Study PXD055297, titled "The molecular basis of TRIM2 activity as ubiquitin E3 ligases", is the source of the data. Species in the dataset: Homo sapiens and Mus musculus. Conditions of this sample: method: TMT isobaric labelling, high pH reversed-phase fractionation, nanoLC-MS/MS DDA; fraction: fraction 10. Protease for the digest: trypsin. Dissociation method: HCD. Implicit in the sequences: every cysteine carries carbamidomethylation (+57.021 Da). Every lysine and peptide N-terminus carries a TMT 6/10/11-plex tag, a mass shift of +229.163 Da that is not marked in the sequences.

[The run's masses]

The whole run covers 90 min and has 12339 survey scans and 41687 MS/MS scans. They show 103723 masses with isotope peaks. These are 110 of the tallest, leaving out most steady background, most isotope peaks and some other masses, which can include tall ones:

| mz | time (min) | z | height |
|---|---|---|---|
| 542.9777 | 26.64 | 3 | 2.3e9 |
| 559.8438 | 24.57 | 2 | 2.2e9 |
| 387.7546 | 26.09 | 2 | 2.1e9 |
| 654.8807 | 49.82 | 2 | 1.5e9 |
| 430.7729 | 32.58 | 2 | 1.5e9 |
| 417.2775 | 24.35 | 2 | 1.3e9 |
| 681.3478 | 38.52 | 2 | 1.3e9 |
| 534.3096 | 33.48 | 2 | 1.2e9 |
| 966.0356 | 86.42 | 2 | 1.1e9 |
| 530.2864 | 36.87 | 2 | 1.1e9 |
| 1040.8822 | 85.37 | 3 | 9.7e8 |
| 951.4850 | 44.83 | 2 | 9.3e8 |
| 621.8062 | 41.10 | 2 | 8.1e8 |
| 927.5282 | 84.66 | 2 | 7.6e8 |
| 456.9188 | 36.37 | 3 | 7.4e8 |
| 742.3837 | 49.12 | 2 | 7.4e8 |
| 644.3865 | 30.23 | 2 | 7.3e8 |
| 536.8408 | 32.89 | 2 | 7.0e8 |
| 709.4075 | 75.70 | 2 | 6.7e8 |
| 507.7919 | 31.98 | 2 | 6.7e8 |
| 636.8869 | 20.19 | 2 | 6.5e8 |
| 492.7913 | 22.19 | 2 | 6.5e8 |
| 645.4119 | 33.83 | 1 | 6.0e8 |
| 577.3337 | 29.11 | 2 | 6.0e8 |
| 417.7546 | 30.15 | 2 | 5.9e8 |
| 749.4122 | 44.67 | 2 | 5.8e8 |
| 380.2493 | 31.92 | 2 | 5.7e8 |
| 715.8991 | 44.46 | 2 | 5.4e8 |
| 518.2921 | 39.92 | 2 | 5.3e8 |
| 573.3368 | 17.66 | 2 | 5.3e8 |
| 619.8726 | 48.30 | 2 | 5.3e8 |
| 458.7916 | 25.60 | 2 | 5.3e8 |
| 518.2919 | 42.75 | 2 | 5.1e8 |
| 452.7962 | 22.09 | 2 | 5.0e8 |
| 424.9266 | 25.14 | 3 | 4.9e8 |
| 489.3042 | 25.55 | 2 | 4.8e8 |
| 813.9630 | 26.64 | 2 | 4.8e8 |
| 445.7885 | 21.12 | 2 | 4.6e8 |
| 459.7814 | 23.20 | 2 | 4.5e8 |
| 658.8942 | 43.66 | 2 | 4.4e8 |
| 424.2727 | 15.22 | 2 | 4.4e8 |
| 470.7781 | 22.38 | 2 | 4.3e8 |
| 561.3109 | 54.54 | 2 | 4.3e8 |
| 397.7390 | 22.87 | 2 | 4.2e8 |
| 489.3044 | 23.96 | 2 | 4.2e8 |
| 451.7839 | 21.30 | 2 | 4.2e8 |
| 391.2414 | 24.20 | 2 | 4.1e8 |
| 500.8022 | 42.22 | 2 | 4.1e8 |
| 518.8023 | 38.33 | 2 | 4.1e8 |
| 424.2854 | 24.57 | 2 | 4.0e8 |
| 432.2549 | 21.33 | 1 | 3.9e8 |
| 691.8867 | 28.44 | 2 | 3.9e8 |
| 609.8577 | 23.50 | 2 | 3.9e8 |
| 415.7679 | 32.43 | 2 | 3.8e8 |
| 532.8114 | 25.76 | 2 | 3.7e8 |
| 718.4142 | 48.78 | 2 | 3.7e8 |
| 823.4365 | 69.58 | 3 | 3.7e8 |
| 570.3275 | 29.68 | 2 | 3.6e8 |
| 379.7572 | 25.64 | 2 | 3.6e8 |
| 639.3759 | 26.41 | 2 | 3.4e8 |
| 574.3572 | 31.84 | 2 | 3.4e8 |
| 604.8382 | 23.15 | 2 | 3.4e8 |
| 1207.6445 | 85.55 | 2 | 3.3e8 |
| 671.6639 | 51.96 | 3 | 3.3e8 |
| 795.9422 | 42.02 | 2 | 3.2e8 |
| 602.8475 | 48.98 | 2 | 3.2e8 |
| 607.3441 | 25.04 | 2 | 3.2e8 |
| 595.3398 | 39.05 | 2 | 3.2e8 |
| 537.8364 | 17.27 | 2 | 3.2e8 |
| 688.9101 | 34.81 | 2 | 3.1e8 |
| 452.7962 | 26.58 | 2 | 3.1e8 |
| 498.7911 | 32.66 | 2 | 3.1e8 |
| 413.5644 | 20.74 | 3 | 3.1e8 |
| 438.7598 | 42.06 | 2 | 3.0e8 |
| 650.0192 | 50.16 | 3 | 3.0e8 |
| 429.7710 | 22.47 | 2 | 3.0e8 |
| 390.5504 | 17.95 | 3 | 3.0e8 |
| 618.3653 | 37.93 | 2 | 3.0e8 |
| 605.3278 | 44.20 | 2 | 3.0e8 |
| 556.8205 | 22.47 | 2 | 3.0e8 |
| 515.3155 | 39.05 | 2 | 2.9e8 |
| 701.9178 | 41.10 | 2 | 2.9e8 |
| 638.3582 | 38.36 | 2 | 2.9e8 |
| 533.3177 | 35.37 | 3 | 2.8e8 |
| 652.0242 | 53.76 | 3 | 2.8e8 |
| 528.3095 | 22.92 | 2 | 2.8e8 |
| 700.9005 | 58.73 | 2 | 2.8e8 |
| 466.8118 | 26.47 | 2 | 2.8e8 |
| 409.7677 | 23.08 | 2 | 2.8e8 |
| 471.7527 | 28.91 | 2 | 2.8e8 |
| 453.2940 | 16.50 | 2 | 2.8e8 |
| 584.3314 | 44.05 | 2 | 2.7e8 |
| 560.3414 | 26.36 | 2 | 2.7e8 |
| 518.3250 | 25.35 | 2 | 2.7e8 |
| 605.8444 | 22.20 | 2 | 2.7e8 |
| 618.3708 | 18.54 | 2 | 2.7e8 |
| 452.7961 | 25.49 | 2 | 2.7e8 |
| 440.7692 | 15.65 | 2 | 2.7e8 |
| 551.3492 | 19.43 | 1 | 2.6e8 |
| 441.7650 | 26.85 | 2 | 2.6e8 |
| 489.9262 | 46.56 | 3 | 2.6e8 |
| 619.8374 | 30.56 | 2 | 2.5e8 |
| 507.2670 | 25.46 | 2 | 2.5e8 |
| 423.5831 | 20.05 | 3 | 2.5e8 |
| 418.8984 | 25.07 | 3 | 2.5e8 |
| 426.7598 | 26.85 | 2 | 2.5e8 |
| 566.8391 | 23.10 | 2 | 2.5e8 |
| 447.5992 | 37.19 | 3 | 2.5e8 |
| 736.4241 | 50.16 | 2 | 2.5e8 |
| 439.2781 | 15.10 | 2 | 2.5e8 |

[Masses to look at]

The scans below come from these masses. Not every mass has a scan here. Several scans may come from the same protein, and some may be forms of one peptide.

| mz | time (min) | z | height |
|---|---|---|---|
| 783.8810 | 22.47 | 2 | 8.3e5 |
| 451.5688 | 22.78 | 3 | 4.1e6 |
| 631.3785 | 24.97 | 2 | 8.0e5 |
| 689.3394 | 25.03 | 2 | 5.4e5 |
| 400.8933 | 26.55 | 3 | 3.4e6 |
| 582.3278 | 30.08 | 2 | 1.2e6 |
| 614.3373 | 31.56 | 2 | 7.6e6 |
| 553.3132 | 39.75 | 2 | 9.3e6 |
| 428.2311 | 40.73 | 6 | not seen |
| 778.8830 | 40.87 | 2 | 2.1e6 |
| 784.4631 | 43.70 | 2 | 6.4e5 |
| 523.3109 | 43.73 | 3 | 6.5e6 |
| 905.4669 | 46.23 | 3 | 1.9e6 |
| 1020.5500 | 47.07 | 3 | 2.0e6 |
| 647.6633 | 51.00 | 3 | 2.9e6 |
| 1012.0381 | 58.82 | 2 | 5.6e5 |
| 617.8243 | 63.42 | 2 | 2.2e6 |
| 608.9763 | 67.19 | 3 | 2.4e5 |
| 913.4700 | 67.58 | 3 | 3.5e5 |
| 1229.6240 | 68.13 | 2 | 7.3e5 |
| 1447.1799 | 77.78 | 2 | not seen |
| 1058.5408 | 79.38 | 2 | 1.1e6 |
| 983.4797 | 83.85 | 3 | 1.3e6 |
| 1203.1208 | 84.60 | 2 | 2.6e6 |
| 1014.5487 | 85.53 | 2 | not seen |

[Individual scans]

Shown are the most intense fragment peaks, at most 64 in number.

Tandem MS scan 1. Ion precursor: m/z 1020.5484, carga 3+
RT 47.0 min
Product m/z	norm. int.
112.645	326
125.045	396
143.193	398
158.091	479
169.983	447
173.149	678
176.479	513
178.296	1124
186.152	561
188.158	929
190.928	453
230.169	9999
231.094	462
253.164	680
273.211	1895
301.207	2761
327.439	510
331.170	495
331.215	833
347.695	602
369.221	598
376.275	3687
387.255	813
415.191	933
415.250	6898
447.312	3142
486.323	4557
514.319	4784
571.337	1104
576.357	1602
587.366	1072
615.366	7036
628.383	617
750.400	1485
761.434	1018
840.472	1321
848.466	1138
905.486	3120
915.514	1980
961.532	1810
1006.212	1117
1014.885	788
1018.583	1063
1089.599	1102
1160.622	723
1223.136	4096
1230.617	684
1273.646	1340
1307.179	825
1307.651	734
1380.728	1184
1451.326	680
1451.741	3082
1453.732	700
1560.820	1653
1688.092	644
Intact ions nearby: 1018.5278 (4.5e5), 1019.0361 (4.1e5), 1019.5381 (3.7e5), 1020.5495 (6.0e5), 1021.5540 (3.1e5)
Possible peptides:
#1 ANVTPQSSSELRPTTTAALGSGQEAK 0.99
From: 1-phosphatidylinositol 4,5-bisphosphate phosphodiesterase (Plcb4, Q91UZ1)
Matched peaks: 230.169 -> tag ion; 273.211 -> a1; 301.207 -> b1; 376.275 -> y1; 387.255 -> a2; 415.250 -> b2; 447.312 -> y2; 486.323 -> a3; 514.319 -> b3; 576.357 -> y3; 587.366 -> a4; 615.366 -> b4; 750.400 -> b12++; 761.434 -> y5; 840.472 -> b6; 848.466 -> y6; 905.486 -> y7; 915.514 -> y16++; 1014.885 -> parent-NH3+++; 1018.583 -> y8; 1089.599 -> y9; 1223.136 -> y22++; 1230.617 -> b10; 1273.646 -> y23++; 1307.179 -> b24++; 1560.820 -> y14

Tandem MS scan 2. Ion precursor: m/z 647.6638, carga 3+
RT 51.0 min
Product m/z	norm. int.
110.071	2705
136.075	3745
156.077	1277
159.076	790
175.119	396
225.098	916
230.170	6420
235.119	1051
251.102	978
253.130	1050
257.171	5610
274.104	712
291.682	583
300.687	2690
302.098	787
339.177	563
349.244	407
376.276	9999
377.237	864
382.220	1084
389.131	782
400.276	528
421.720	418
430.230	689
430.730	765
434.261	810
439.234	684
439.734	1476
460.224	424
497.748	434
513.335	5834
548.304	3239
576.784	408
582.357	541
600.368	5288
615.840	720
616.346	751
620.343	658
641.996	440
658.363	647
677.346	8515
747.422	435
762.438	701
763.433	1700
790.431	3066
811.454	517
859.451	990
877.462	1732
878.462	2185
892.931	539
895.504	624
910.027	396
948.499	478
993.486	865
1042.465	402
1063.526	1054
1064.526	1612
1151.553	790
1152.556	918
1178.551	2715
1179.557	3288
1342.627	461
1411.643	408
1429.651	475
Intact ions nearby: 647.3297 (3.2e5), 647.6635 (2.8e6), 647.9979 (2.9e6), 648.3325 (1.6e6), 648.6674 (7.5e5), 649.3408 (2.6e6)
Possible peptides:
#1 FGNELSADDYSHK 0.99
From: 1-phosphatidylinositol 4,5-bisphosphate phosphodiesterase (Plcb4, Q91UZ1)
Matched peaks: 110.071 -> immonium H; 136.075 -> immonium Y; 159.076 -> internal-SA; 225.098 -> internal-SH; 230.170 -> tag ion; 251.102 -> internal-YS; 257.171 -> y2++; 274.104 -> internal-SAD; 291.682 -> y3-H2O++; 300.687 -> y3++; 302.098 -> internal-ADD; 349.244 -> a1; 376.276 -> y1; 377.237 -> b1; 382.220 -> y4++; 389.131 -> internal-SADD; 430.730 -> y5-H2O++; 434.261 -> b2; 439.734 -> y5++; 513.335 -> y2; 548.304 -> b3; 582.357 -> y3-H2O; 600.368 -> y3; 677.346 -> b4; 762.438 -> a5; 763.433 -> y4; 790.431 -> b5; 859.451 -> b6-H2O; 877.462 -> b6; 878.462 -> y5; 948.499 -> b7; 993.486 -> y6; 1063.526 -> b8; 1064.526 -> y7; 1151.553 -> y8; 1152.556 -> y8 13C; 1178.551 -> b9; 1179.557 -> b9 13C

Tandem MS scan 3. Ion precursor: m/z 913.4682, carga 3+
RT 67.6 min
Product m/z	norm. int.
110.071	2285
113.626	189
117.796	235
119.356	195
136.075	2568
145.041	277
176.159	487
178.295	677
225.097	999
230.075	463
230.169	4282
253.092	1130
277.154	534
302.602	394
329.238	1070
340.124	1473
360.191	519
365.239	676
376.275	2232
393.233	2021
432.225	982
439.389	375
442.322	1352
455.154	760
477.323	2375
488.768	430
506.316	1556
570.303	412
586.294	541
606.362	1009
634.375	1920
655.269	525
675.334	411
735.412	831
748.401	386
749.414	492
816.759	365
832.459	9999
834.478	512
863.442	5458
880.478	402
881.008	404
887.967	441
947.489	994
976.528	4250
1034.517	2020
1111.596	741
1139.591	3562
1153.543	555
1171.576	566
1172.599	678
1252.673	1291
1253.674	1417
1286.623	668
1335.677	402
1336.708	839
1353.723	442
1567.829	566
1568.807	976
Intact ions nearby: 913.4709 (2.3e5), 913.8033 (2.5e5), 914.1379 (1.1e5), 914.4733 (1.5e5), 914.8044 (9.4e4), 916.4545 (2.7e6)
Possible peptides:
#1 YLQNDLYITVDHSDPEETK 0.99
From: Muskelin (Mkln1, O89050)
Matched peaks: 110.071 -> immonium H; 136.075 -> immonium Y; 225.097 -> internal-HS; 230.075 -> internal-ND; 230.169 -> tag ion; 253.092 -> internal-DH; 277.154 -> internal-LY; 340.124 -> internal-DHS; 365.239 -> a1; 376.275 -> y1; 393.233 -> b1; 455.154 -> internal-DHSD; 477.323 -> y2; 506.316 -> b2; 586.294 -> y8++; 606.362 -> y3; 634.375 -> b3; 735.412 -> y4; 832.459 -> y5; 863.442 -> b5; 947.489 -> y6; 976.528 -> b6; 1034.517 -> y7; 1111.596 -> a7; 1139.591 -> b7; 1171.576 -> y8; 1252.673 -> b8; 1253.674 -> b8 13C; 1336.708 -> b9-NH3; 1353.723 -> b9; 1567.829 -> b11

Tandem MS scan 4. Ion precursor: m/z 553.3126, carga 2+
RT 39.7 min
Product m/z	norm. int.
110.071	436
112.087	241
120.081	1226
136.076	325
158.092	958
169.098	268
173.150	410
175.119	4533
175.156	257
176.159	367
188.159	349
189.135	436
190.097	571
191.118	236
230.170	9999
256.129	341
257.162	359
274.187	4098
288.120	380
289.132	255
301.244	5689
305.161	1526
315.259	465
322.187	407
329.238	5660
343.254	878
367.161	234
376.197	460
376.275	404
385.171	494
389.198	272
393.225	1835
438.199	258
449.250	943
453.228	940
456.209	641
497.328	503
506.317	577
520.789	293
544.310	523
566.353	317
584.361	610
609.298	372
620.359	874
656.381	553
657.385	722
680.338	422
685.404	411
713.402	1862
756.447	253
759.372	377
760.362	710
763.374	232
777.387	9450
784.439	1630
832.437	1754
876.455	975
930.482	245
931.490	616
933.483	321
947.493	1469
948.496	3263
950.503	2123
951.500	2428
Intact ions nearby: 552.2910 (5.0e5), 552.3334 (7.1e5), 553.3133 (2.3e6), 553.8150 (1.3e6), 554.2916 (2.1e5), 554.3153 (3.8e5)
Possible peptides:
#1 VPASEAFR 0.99
From: Myogenesis-regulating glycosidase (Myorg, Q69ZQ1)
Matched peaks: 112.087 -> immonium R-NH3; 120.081 -> immonium F; 158.092 -> y1-NH3; 169.098 -> internal-PA; 175.119 -> y1; 230.170 -> tag ion; 256.129 -> internal-PAS; 288.120 -> internal-ASE; 301.244 -> a1; 305.161 -> y2-NH3; 322.187 -> y2; 329.238 -> b1; 376.197 -> y3-NH3; 385.171 -> internal-PASE; 389.198 -> y7++; 393.225 -> y3; 456.209 -> internal-PASEA; 497.328 -> b3; 544.310 -> parent-H2O++; 566.353 -> b4-H2O; 584.361 -> b4; 609.298 -> y5; 680.338 -> y6; 685.404 -> a5; 713.402 -> b5; 756.447 -> a6; 759.372 -> y7-H2O; 760.362 -> y7-NH3; 777.387 -> y7; 784.439 -> b6

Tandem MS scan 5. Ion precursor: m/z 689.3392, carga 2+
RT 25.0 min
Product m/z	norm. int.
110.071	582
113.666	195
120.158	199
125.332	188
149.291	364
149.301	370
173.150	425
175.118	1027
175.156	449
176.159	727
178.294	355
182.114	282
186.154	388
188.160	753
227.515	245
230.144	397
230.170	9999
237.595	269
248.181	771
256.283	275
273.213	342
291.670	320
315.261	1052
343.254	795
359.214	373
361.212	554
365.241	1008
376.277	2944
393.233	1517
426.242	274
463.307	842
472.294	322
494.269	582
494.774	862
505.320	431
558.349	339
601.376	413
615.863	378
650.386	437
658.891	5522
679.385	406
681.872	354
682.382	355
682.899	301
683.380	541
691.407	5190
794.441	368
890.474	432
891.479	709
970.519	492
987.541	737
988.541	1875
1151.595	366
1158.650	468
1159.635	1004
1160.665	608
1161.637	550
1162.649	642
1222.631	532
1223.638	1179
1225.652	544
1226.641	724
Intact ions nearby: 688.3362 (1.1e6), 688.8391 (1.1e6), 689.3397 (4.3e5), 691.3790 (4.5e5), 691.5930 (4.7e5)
Possible peptides: no reliable match

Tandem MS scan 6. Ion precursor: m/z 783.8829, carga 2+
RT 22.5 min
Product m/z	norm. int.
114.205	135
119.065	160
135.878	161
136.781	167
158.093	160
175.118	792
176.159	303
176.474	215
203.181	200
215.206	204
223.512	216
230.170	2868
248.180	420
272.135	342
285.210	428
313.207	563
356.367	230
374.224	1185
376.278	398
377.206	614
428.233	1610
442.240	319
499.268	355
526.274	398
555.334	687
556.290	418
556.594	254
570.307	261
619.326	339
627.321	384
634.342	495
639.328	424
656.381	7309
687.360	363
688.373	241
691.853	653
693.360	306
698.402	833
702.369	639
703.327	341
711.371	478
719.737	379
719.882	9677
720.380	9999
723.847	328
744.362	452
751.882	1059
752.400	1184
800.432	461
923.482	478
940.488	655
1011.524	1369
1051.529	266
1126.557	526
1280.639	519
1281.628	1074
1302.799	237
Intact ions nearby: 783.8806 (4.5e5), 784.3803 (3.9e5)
Possible peptides: unidentified

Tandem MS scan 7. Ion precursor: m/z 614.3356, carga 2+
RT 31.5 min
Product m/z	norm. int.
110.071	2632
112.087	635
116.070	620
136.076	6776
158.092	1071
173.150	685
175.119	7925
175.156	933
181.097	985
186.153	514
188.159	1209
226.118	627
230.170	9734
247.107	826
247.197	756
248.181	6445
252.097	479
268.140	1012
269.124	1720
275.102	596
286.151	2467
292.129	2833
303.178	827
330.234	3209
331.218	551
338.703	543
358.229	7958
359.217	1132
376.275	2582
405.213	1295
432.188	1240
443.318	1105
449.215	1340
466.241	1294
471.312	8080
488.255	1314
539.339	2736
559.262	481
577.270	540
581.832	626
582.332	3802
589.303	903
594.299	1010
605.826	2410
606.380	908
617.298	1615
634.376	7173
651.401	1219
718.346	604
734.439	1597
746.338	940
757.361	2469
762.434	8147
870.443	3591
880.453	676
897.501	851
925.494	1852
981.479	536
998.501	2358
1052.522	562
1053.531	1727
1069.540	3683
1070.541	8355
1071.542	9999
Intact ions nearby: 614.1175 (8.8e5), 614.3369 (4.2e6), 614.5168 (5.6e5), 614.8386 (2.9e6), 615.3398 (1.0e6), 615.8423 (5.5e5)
Possible peptides:
#1 QLYQYQR 0.99
From: Integrator complex subunit 1 (Ints1, Q6P4S8)
Matched peaks: 112.087 -> immonium R-NH3; 136.076 -> immonium Y; 158.092 -> y1-NH3; 175.119 -> y1; 230.170 -> tag ion; 286.151 -> y2-NH3; 292.129 -> internal-YQ; 303.178 -> y2; 330.234 -> a1; 358.229 -> b1; 405.213 -> internal-LYQ; 443.318 -> a2; 449.215 -> y3-NH3; 466.241 -> y3; 471.312 -> b2; 577.270 -> y4-NH3; 594.299 -> y4; 605.826 -> parent-NH3++; 606.380 -> a3; 634.376 -> b3; 734.439 -> a4; 757.361 -> y5; 762.434 -> b4; 870.443 -> y6; 897.501 -> a5; 925.494 -> b5

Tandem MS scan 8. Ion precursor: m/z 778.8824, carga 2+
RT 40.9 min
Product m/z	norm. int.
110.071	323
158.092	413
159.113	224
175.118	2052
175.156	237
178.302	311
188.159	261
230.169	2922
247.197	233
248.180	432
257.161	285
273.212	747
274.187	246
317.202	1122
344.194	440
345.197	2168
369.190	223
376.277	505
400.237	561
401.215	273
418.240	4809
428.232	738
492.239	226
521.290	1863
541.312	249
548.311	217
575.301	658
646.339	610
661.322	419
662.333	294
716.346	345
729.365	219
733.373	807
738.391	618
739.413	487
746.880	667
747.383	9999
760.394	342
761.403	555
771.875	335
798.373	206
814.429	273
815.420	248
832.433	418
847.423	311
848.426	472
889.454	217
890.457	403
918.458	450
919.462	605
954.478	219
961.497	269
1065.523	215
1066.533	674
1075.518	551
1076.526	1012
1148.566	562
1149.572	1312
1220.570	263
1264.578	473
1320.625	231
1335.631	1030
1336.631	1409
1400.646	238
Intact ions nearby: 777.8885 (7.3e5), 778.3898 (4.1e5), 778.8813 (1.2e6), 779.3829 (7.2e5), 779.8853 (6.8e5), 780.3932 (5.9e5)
Possible peptides:
#1 DM(ox)FASVGADGSVR 0.99
From: DDB1- and CUL4-associated factor 7 (Dcaf7, P61963)
Matched peaks: 158.092 -> y1-NH3; 175.118 -> y1; 230.169 -> tag ion; 257.161 -> y2-NH3; 274.187 -> y2; 317.202 -> a1; 344.194 -> y3-NH3; 345.197 -> b1; 401.215 -> y4-NH3; 418.240 -> y4; 428.232 -> b2-CH4SO; 575.301 -> b3-CH4SO; 646.339 -> b4-CH4SO; 661.322 -> y7; 733.373 -> b5-CH4SO; 746.880 -> parent-CH4SO++; 760.394 -> y8; 832.433 -> b6-CH4SO; 847.423 -> y9; 889.454 -> b7-CH4SO; 918.458 -> y10; 1065.523 -> y11; 1075.518 -> b9-CH4SO; 1148.566 -> y12-CH4SO

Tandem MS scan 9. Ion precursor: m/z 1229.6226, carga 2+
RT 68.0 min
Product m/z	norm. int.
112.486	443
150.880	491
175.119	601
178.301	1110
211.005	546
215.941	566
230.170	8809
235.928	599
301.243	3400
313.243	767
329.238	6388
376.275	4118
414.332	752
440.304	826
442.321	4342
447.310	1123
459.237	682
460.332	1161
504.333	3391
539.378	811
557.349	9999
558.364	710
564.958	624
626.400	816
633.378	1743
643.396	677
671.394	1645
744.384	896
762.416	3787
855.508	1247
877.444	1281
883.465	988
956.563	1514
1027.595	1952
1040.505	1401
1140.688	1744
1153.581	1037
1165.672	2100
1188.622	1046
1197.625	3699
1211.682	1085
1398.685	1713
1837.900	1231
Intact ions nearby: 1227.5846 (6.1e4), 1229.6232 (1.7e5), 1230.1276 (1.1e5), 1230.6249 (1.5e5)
Possible peptides: not identified

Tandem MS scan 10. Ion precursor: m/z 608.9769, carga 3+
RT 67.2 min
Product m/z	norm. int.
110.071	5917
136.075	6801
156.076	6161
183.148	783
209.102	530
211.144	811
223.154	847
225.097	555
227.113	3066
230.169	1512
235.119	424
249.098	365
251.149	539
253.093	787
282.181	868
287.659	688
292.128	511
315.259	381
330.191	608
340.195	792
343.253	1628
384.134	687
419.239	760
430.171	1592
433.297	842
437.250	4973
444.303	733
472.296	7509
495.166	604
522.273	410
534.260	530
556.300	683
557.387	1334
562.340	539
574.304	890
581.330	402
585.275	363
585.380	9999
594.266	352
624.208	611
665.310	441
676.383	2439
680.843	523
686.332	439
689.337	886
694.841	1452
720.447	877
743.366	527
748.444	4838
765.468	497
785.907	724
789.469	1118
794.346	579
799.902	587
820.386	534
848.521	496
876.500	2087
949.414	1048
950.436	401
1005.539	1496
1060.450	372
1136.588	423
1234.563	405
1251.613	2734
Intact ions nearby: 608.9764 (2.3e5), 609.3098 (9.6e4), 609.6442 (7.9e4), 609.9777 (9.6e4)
Possible peptides:
#1 LELYQEMDHPLAH 0.99
From: 1-phosphatidylinositol 4,5-bisphosphate phosphodiesterase (Plcb4, Q91UZ1)
Matched peaks: 110.071 -> immonium H; 136.075 -> immonium Y; 156.076 -> y1; 183.148 -> internal-PL-CO; 209.102 -> y2-H2O; 211.144 -> internal-PL; 225.097 -> internal-DH-CO; 227.113 -> y2; 230.169 -> tag ion; 235.119 -> internal-HP; 253.093 -> internal-DH; 282.181 -> internal-PLA; 287.659 -> y5++; 292.128 -> internal-YQ; 315.259 -> a1; 340.195 -> y3; 343.253 -> b1; 384.134 -> internal-MDH; 419.239 -> y4-H2O; 437.250 -> y4; 444.303 -> a2; 472.296 -> b2; 557.387 -> a3; 574.304 -> y5; 585.380 -> b3; 686.332 -> b9-NH3++; 689.337 -> y6; 694.841 -> b9++; 720.447 -> a4; 743.366 -> b10++; 748.444 -> b4; 799.902 -> b11++; 820.386 -> y7; 876.500 -> b5; 949.414 -> y8; 1005.539 -> b6; 1060.450 -> y9-NH3; 1136.588 -> b7; 1234.563 -> b8-NH3; 1251.613 -> b8

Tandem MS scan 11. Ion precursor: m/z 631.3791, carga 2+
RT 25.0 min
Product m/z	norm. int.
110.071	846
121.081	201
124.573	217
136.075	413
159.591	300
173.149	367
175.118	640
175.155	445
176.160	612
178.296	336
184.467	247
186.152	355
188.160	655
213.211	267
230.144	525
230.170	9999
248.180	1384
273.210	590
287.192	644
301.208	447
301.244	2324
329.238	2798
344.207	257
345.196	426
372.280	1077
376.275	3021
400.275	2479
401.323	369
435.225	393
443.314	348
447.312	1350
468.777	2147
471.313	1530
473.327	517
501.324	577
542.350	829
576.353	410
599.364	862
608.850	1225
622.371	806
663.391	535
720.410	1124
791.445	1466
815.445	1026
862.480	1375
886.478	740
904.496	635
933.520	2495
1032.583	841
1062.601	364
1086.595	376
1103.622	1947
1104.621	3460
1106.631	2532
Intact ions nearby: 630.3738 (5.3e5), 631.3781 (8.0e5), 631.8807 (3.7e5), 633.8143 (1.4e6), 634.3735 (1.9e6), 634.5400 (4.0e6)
Possible peptides:
#1 VAAAGSEAK 0.99
From: Neuron navigator 2 (Nav2, V9GXT3)
Matched peaks: 230.170 -> tag ion; 301.244 -> a1; 329.238 -> b1; 372.280 -> a2; 376.275 -> y1; 400.275 -> b2; 443.314 -> a3; 447.312 -> y2; 471.313 -> b3; 542.350 -> b4; 576.353 -> y3; 599.364 -> b5; 622.371 -> parent-H2O++; 663.391 -> y4; 720.410 -> y5; 791.445 -> y6; 815.445 -> b7; 862.480 -> y7; 886.478 -> b8; 933.520 -> y8

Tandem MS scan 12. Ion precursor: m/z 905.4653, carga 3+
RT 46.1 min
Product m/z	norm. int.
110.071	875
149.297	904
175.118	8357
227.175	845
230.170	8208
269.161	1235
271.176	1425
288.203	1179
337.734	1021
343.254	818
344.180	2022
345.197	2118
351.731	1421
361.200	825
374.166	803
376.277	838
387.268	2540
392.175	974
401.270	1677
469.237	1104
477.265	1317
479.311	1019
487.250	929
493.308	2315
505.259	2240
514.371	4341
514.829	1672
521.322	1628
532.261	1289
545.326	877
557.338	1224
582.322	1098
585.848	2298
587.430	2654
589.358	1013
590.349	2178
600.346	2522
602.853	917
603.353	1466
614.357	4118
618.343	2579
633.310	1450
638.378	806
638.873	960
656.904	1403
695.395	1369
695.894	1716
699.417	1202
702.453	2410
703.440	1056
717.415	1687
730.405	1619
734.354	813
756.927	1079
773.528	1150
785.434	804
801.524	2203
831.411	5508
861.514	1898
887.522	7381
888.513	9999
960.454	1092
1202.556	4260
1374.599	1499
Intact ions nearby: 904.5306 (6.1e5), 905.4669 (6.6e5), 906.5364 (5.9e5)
Possible peptides:
#1 DKVPSAGGGIGDGGQEPTTGNWR 0.99
From: a variant or close relative of Dynamin-1-like protein (Dnm1l, Q8K1M6)
Matched peaks: 175.118 -> y1; 230.170 -> tag ion; 345.197 -> b1; 351.731 -> b2++; 361.200 -> y2; 374.166 -> internal-TTGN; 401.270 -> b3++; 493.308 -> b5++; 532.261 -> y4; 557.338 -> b7++; 585.848 -> b8++; 614.357 -> b9++; 633.310 -> y5; 699.417 -> b11++; 702.453 -> b2; 734.354 -> y6; 756.927 -> b12++; 773.528 -> a3; 785.434 -> b13++; 801.524 -> b3; 831.411 -> y7; 960.454 -> y8; 1202.556 -> y11; 1374.599 -> y13

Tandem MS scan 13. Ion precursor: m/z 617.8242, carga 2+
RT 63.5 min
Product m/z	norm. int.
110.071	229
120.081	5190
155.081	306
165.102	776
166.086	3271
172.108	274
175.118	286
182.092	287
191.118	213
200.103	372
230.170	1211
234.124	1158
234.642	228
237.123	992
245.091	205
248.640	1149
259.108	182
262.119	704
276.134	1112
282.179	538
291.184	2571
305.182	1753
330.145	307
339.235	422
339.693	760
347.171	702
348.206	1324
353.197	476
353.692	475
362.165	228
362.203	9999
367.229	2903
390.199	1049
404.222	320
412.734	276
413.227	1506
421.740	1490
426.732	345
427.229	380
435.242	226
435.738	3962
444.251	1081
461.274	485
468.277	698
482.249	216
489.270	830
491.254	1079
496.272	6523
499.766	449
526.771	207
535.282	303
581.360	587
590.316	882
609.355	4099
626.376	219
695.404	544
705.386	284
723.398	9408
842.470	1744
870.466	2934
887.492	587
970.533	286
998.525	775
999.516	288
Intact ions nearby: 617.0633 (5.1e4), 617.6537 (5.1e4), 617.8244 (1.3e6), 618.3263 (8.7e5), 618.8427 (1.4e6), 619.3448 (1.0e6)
Possible peptides:
#1 HEINFQAF 0.99
From: Integrator complex subunit 1 (Ints1, Q6P4S8)
Matched peaks: 110.071 -> immonium H; 120.081 -> immonium F; 166.086 -> y1; 172.108 -> internal-QA-CO; 200.103 -> internal-QA; 230.170 -> tag ion; 234.124 -> internal-NF-CO; 237.123 -> y2; 262.119 -> internal-NF; 276.134 -> internal-FQ; 339.235 -> a1; 347.171 -> y3-H2O; 353.197 -> b4-H2O++; 353.692 -> b4-NH3++; 362.203 -> b4++; 367.229 -> b1; 426.732 -> b5-H2O++; 435.738 -> b5++; 468.277 -> a2; 491.254 -> b6-NH3++; 496.272 -> b2; 499.766 -> b6++; 526.771 -> b7-NH3++; 535.282 -> b7++; 581.360 -> a3; 609.355 -> b3; 695.404 -> a4; 705.386 -> b4-H2O; 723.398 -> b4; 842.470 -> a5; 870.466 -> b5; 970.533 -> a6; 998.525 -> b6

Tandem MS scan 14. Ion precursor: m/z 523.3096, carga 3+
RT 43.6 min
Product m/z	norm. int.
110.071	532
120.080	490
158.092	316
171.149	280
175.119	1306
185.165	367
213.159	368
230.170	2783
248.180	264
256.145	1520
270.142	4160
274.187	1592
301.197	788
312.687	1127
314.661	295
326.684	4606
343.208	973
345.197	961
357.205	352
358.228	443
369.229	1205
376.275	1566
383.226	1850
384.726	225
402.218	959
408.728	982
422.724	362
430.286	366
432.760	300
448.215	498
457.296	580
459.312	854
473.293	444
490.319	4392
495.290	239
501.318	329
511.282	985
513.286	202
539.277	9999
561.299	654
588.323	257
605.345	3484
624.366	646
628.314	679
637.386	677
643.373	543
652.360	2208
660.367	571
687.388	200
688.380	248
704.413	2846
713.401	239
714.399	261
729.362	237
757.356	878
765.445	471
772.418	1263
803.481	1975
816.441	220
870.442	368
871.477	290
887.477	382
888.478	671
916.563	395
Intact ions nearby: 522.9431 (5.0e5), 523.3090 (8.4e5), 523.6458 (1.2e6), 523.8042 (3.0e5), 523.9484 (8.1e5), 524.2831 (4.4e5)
Possible peptides:
#1 N(deam)GHIIVVDNK 0.99
From: Tripartite motif-containing protein 2 (Trim2, Q9ESN6) (or a close relative)
Matched peaks: 110.071 -> immonium H; 185.165 -> internal-IV-CO; 213.159 -> internal-IV; 230.170 -> tag ion; 270.142 -> b3++; 326.684 -> b4++; 345.197 -> b1; 376.275 -> y1; 383.226 -> b5++; 402.218 -> b2; 432.760 -> b6++; 473.293 -> y2-NH3; 490.319 -> y2; 511.282 -> a3; 539.277 -> b3; 588.323 -> y3-NH3; 605.345 -> y3; 624.366 -> a4; 652.360 -> b4; 687.388 -> y4-NH3; 704.413 -> y4; 765.445 -> b5; 803.481 -> y5; 916.563 -> y6

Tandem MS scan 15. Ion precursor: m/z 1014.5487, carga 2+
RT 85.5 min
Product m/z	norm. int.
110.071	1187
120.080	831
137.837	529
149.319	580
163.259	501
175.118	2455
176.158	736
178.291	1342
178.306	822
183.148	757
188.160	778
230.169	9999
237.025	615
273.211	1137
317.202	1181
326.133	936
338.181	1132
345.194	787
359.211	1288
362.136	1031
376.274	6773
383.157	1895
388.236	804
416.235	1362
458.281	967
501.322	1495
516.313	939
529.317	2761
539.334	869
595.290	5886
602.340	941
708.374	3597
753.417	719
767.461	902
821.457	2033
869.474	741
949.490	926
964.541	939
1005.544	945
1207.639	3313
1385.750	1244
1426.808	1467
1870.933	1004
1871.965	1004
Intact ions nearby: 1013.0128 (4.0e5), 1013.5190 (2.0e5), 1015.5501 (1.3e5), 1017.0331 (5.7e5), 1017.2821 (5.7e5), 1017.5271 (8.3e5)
Possible peptides: unidentified

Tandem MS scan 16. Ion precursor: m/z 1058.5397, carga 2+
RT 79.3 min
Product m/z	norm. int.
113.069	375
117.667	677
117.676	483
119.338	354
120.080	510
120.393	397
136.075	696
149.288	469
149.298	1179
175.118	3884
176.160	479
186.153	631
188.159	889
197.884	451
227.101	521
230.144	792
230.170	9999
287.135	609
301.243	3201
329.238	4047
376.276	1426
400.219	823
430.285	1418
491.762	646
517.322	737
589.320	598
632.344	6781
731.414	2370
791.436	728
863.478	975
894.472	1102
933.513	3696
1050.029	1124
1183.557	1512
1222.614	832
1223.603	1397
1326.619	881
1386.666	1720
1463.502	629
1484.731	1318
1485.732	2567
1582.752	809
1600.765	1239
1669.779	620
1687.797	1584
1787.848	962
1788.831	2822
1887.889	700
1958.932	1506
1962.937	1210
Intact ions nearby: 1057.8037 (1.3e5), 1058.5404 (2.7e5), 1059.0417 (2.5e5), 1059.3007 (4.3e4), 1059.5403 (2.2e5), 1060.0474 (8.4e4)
Possible peptides:
#1 VTSDVYSSDAAFGGILER 0.99
From: Myogenesis-regulating glycosidase (Myorg, Q69ZQ1)
Matched peaks: 120.080 -> immonium F; 136.075 -> immonium Y; 175.118 -> y1; 230.170 -> tag ion; 287.135 -> y2-NH3; 301.243 -> a1; 329.238 -> b1; 400.219 -> y3-NH3; 430.285 -> b2; 517.322 -> b3; 632.344 -> b4; 731.414 -> b5; 791.436 -> y7; 894.472 -> b6; 933.513 -> y9; 1050.029 -> parent-NH3++; 1183.557 -> b9; 1222.614 -> y12; 1484.731 -> y14; 1582.752 -> y15-NH3; 1669.779 -> y16-NH3; 1787.848 -> y17

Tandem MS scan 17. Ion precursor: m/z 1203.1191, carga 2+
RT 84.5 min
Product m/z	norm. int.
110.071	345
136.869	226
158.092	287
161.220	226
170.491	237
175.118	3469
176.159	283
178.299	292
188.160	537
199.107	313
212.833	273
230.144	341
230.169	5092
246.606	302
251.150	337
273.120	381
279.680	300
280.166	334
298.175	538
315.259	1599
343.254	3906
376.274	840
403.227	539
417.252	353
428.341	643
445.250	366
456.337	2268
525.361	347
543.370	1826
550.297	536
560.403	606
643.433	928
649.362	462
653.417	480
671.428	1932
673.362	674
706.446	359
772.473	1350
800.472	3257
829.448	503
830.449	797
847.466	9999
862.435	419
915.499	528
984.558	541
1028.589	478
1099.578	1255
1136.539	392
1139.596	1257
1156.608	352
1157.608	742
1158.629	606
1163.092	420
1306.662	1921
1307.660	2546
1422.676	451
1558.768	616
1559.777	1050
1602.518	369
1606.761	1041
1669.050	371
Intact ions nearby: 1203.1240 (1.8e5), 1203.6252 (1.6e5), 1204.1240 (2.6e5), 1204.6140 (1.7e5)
Possible peptides:
#1 LLSQEPSN(deam)GISSDPTVFLDR 0.99
From: Transportin-3 (Tnpo3, Q6P2B1)
Matched peaks: 158.092 -> y1-NH3; 175.118 -> y1; 199.107 -> internal-PT; 230.169 -> tag ion; 273.120 -> y2-NH3; 280.166 -> internal-PTV-H2O; 298.175 -> internal-PTV; 315.259 -> a1; 343.254 -> b1; 403.227 -> y3; 428.341 -> a2; 456.337 -> b2; 525.361 -> b3-H2O; 543.370 -> b3; 550.297 -> y4; 643.433 -> a4; 649.362 -> y5; 653.417 -> b4-H2O; 671.428 -> b4; 772.473 -> a5; 800.472 -> b5; 829.448 -> y7-H2O; 830.449 -> y7-NH3; 847.466 -> y7; 984.558 -> b7; 1099.578 -> b8; 1136.539 -> y10; 1156.608 -> b9; 1306.662 -> y12; 1307.660 -> y12 13C; 1558.768 -> b13; 1559.777 -> b13 13C

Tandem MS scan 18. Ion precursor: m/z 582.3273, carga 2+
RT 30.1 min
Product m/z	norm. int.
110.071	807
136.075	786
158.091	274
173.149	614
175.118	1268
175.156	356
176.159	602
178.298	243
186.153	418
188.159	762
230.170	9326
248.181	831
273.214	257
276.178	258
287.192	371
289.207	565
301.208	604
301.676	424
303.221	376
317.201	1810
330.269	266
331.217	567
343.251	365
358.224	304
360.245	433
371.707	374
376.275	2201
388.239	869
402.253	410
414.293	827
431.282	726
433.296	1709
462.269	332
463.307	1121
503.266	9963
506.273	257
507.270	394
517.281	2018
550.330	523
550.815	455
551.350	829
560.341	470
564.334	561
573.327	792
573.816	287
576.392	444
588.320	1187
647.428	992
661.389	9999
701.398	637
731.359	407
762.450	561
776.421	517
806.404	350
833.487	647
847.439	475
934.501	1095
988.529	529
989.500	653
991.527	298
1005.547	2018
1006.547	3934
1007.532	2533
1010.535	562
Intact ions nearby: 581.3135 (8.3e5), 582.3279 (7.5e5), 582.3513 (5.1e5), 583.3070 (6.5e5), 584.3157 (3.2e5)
Possible peptides:
#1 SADPMGK 0.99
From: Tyrosine-protein phosphatase non-receptor type 12 (Ptpn12, P35831)
Matched peaks: 230.170 -> tag ion; 289.207 -> a1; 317.201 -> b1; 360.245 -> a2; 376.275 -> y1; 388.239 -> b2; 433.296 -> y2; 503.266 -> b3; 564.334 -> y3; 573.327 -> parent-H2O++; 573.816 -> parent-NH3++; 661.389 -> y4; 731.359 -> b5; 776.421 -> y5

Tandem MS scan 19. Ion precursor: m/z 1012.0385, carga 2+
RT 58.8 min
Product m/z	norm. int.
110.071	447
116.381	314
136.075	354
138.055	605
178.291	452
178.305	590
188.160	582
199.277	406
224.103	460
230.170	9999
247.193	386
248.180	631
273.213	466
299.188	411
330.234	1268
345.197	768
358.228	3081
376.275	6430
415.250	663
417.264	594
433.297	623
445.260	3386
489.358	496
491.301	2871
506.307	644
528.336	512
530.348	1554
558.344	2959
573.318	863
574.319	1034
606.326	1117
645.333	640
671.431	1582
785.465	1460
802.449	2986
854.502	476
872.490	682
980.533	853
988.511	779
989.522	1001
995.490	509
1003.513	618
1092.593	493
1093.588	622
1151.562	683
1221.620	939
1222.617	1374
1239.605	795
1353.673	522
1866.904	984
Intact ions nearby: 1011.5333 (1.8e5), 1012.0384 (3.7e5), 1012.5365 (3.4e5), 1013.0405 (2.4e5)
Possible peptides:
#1 QSLLNSYGEPVDDK 0.99
From: Dynamin-1-like protein (Dnm1l, Q8K1M6)
Matched peaks: 136.075 -> immonium Y; 230.170 -> tag ion; 330.234 -> a1; 358.228 -> b1; 376.275 -> y1; 417.264 -> a2; 445.260 -> b2; 491.301 -> y2; 530.348 -> a3; 558.344 -> b3; 606.326 -> y3; 671.431 -> b4; 785.465 -> b5; 802.449 -> y5; 854.502 -> b6-H2O; 872.490 -> b6; 988.511 -> y7; 1003.513 -> parent-NH3++; 1092.593 -> b8; 1093.588 -> b8 13C; 1151.562 -> y8; 1221.620 -> b9; 1222.617 -> b9 13C

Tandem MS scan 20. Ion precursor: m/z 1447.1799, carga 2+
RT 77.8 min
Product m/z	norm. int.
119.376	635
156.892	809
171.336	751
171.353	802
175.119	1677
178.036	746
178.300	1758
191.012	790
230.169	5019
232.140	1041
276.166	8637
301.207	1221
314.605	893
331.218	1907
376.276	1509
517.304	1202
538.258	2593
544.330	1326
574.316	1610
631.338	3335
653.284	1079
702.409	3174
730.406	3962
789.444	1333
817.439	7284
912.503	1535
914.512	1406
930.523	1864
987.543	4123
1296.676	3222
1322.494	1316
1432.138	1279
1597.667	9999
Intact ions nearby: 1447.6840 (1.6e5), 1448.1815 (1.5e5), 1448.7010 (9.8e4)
Possible peptides:
#1 TWGGVSIGPPDPGPNGETYEDFDTR 0.99
From: Small ribosomal subunit protein uS5m (Mrps5, Q99N87)
Matched peaks: 175.119 -> y1; 230.169 -> tag ion; 276.166 -> y2; 331.218 -> b1; 517.304 -> b2; 538.258 -> y4; 574.316 -> b3; 631.338 -> b4; 653.284 -> y5; 702.409 -> a5; 730.406 -> b5; 789.444 -> a6; 817.439 -> b6; 912.503 -> b7-H2O; 930.523 -> b7; 987.543 -> b8; 1296.676 -> b11; 1597.667 -> y14

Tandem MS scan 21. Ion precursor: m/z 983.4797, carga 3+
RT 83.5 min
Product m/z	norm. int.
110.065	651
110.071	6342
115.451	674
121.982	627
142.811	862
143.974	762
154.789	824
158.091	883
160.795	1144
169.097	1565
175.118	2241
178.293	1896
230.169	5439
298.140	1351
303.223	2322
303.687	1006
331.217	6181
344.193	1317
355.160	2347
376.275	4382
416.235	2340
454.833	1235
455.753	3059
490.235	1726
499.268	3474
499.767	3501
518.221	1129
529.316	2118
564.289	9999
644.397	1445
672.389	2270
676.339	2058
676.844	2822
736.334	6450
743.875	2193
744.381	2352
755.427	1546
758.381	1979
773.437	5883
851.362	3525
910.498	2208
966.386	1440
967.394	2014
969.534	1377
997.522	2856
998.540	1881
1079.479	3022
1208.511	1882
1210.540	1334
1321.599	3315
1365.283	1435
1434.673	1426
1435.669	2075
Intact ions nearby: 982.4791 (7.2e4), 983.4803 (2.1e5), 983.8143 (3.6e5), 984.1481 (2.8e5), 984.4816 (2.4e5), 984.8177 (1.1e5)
Possible peptides:
#1 TPPFTHSPAEGYILELDDGDGGQFR 0.99
From: Tripartite motif-containing protein 67 (Trim67, Q505D9)
Matched peaks: 110.071 -> immonium H; 158.091 -> y1-NH3; 169.097 -> internal-PA; 175.118 -> y1; 230.169 -> tag ion; 298.140 -> internal-PAE; 303.223 -> a1; 331.217 -> b1; 355.160 -> internal-PAEG; 455.753 -> b6++; 490.235 -> y4-NH3; 499.268 -> b7++; 499.767 -> b7++ 13C; 518.221 -> internal-PAEGY; 564.289 -> y5; 644.397 -> a4; 672.389 -> b4; 676.339 -> b11++; 676.844 -> b11++ 13C; 736.334 -> y7; 755.427 -> b5-H2O; 773.437 -> b5; 851.362 -> y8; 910.498 -> b6; 966.386 -> y9; 969.534 -> a7; 997.522 -> b7; 1079.479 -> y10; 1208.511 -> y11; 1321.599 -> y12; 1434.673 -> y13; 1435.669 -> y13 13C

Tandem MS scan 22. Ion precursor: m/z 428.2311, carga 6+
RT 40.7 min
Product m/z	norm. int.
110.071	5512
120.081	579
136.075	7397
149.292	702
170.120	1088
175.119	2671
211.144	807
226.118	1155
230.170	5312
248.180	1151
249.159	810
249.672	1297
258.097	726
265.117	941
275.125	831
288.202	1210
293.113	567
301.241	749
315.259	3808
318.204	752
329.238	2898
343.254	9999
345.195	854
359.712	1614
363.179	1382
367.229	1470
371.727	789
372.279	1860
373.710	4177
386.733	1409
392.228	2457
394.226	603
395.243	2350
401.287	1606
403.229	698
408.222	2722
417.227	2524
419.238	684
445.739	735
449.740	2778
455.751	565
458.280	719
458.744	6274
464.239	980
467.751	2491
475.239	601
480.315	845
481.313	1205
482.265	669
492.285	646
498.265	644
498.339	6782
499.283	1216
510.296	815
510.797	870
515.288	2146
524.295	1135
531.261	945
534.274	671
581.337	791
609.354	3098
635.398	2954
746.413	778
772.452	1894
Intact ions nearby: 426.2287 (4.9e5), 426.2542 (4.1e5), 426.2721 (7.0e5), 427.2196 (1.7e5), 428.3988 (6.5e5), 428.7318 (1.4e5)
Possible peptides:
#1 HLEHSTIIYEDPQHHPLLR 0.99
From: DDB1- and CUL4-associated factor 7 (Dcaf7, P61963)
Matched peaks: 110.071 -> immonium H; 136.075 -> immonium Y; 175.119 -> y1; 211.144 -> internal-PL; 226.118 -> internal-PQ; 230.170 -> tag ion; 249.672 -> y4++; 265.117 -> internal-YE-CO; 275.125 -> internal-HH; 288.202 -> y2; 293.113 -> internal-YE; 318.204 -> y5++; 363.179 -> internal-PQH; 367.229 -> b1; 373.710 -> b4++; 386.733 -> y6++; 401.287 -> y3; 408.222 -> b5-H2O++; 417.227 -> b5++; 458.744 -> b6-H2O++; 467.751 -> b6++; 480.315 -> b2; 481.313 -> y4-NH3; 498.339 -> y4; 499.283 -> y8++; 515.288 -> b7-H2O++; 524.295 -> b7++; 609.354 -> b3; 635.398 -> y5; 746.413 -> b4; 772.452 -> y6

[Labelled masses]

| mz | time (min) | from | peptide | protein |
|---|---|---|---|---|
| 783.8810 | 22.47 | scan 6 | unknown | - |
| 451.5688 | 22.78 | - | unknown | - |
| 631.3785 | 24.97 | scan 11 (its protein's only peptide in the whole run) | VAAAGSEAK | Nav2 (rests on one peptide) |
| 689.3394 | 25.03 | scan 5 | unknown | - |
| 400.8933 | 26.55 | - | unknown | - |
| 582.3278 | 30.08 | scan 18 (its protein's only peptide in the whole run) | SADPMGK | Ptpn12 (rests on one peptide) |
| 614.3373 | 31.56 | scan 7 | QLYQYQR | Ints1 |
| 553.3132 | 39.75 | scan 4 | VPASEAFR | Myorg |
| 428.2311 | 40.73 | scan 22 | HLEHSTIIYEDPQHHPLLR | Dcaf7 |
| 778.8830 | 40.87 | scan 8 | DM(ox)FASVGADGSVR | Dcaf7 |
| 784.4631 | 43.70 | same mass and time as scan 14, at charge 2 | N(deam)GHIIVVDNK | Trim2 (or a close relative) |
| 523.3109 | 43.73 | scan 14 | N(deam)GHIIVVDNK | Trim2 (or a close relative) |
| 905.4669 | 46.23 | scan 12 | DKVPSAGGGIGDGGQEPTTGNWR | a variant or close relative of Dnm1l |
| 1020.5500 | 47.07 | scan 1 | ANVTPQSSSELRPTTTAALGSGQEAK | Plcb4 |
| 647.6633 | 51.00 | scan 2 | FGNELSADDYSHK | Plcb4 |
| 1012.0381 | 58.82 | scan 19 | QSLLNSYGEPVDDK | Dnm1l |
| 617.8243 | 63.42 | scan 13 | HEINFQAF | Ints1 |
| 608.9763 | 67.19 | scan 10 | LELYQEMDHPLAH | Plcb4 |
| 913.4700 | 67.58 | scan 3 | YLQNDLYITVDHSDPEETK | Mkln1 |
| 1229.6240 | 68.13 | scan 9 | unknown | - |
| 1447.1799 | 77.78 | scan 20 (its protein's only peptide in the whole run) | TWGGVSIGPPDPGPNGETYEDFDTR | Mrps5 (rests on one peptide) |
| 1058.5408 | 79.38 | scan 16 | VTSDVYSSDAAFGGILER | Myorg |
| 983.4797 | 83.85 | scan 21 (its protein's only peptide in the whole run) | TPPFTHSPAEGYILELDDGDGGQFR | Trim67 (rests on one peptide) |
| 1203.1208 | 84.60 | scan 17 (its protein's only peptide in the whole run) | LLSQEPSN(deam)GISSDPTVFLDR | Tnpo3 (rests on one peptide) |
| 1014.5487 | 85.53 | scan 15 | unknown | - |

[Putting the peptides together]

- Scans 1, 2 and 10: 3 peptides of 1-phosphatidylinositol 4,5-bisphosphate phosphodiesterase (Plcb4, Q91UZ1). These scans cover residues 309-321, 516-528 and 883-908 of its 1175 residues.
- Scans 4 and 16: 2 peptides of Myogenesis-regulating glycosidase (Myorg, Q69ZQ1). These scans cover residues 209-226 and 306-313 of its 716 residues.
- Scans 7 and 13: 2 peptides of Integrator complex subunit 1 (Ints1, Q6P4S8). These scans cover residues 510-517 and 1440-1446 of its 2195 residues.
- Scans 8 and 22: 2 peptides of DDB1- and CUL4-associated factor 7 (Dcaf7, P61963). These scans cover residues 190-202 and 208-226 of its 342 residues.
- Scans 12 and 19: 2 peptides of Dynamin-1-like protein (Dnm1l, Q8K1M6) or of its close relatives.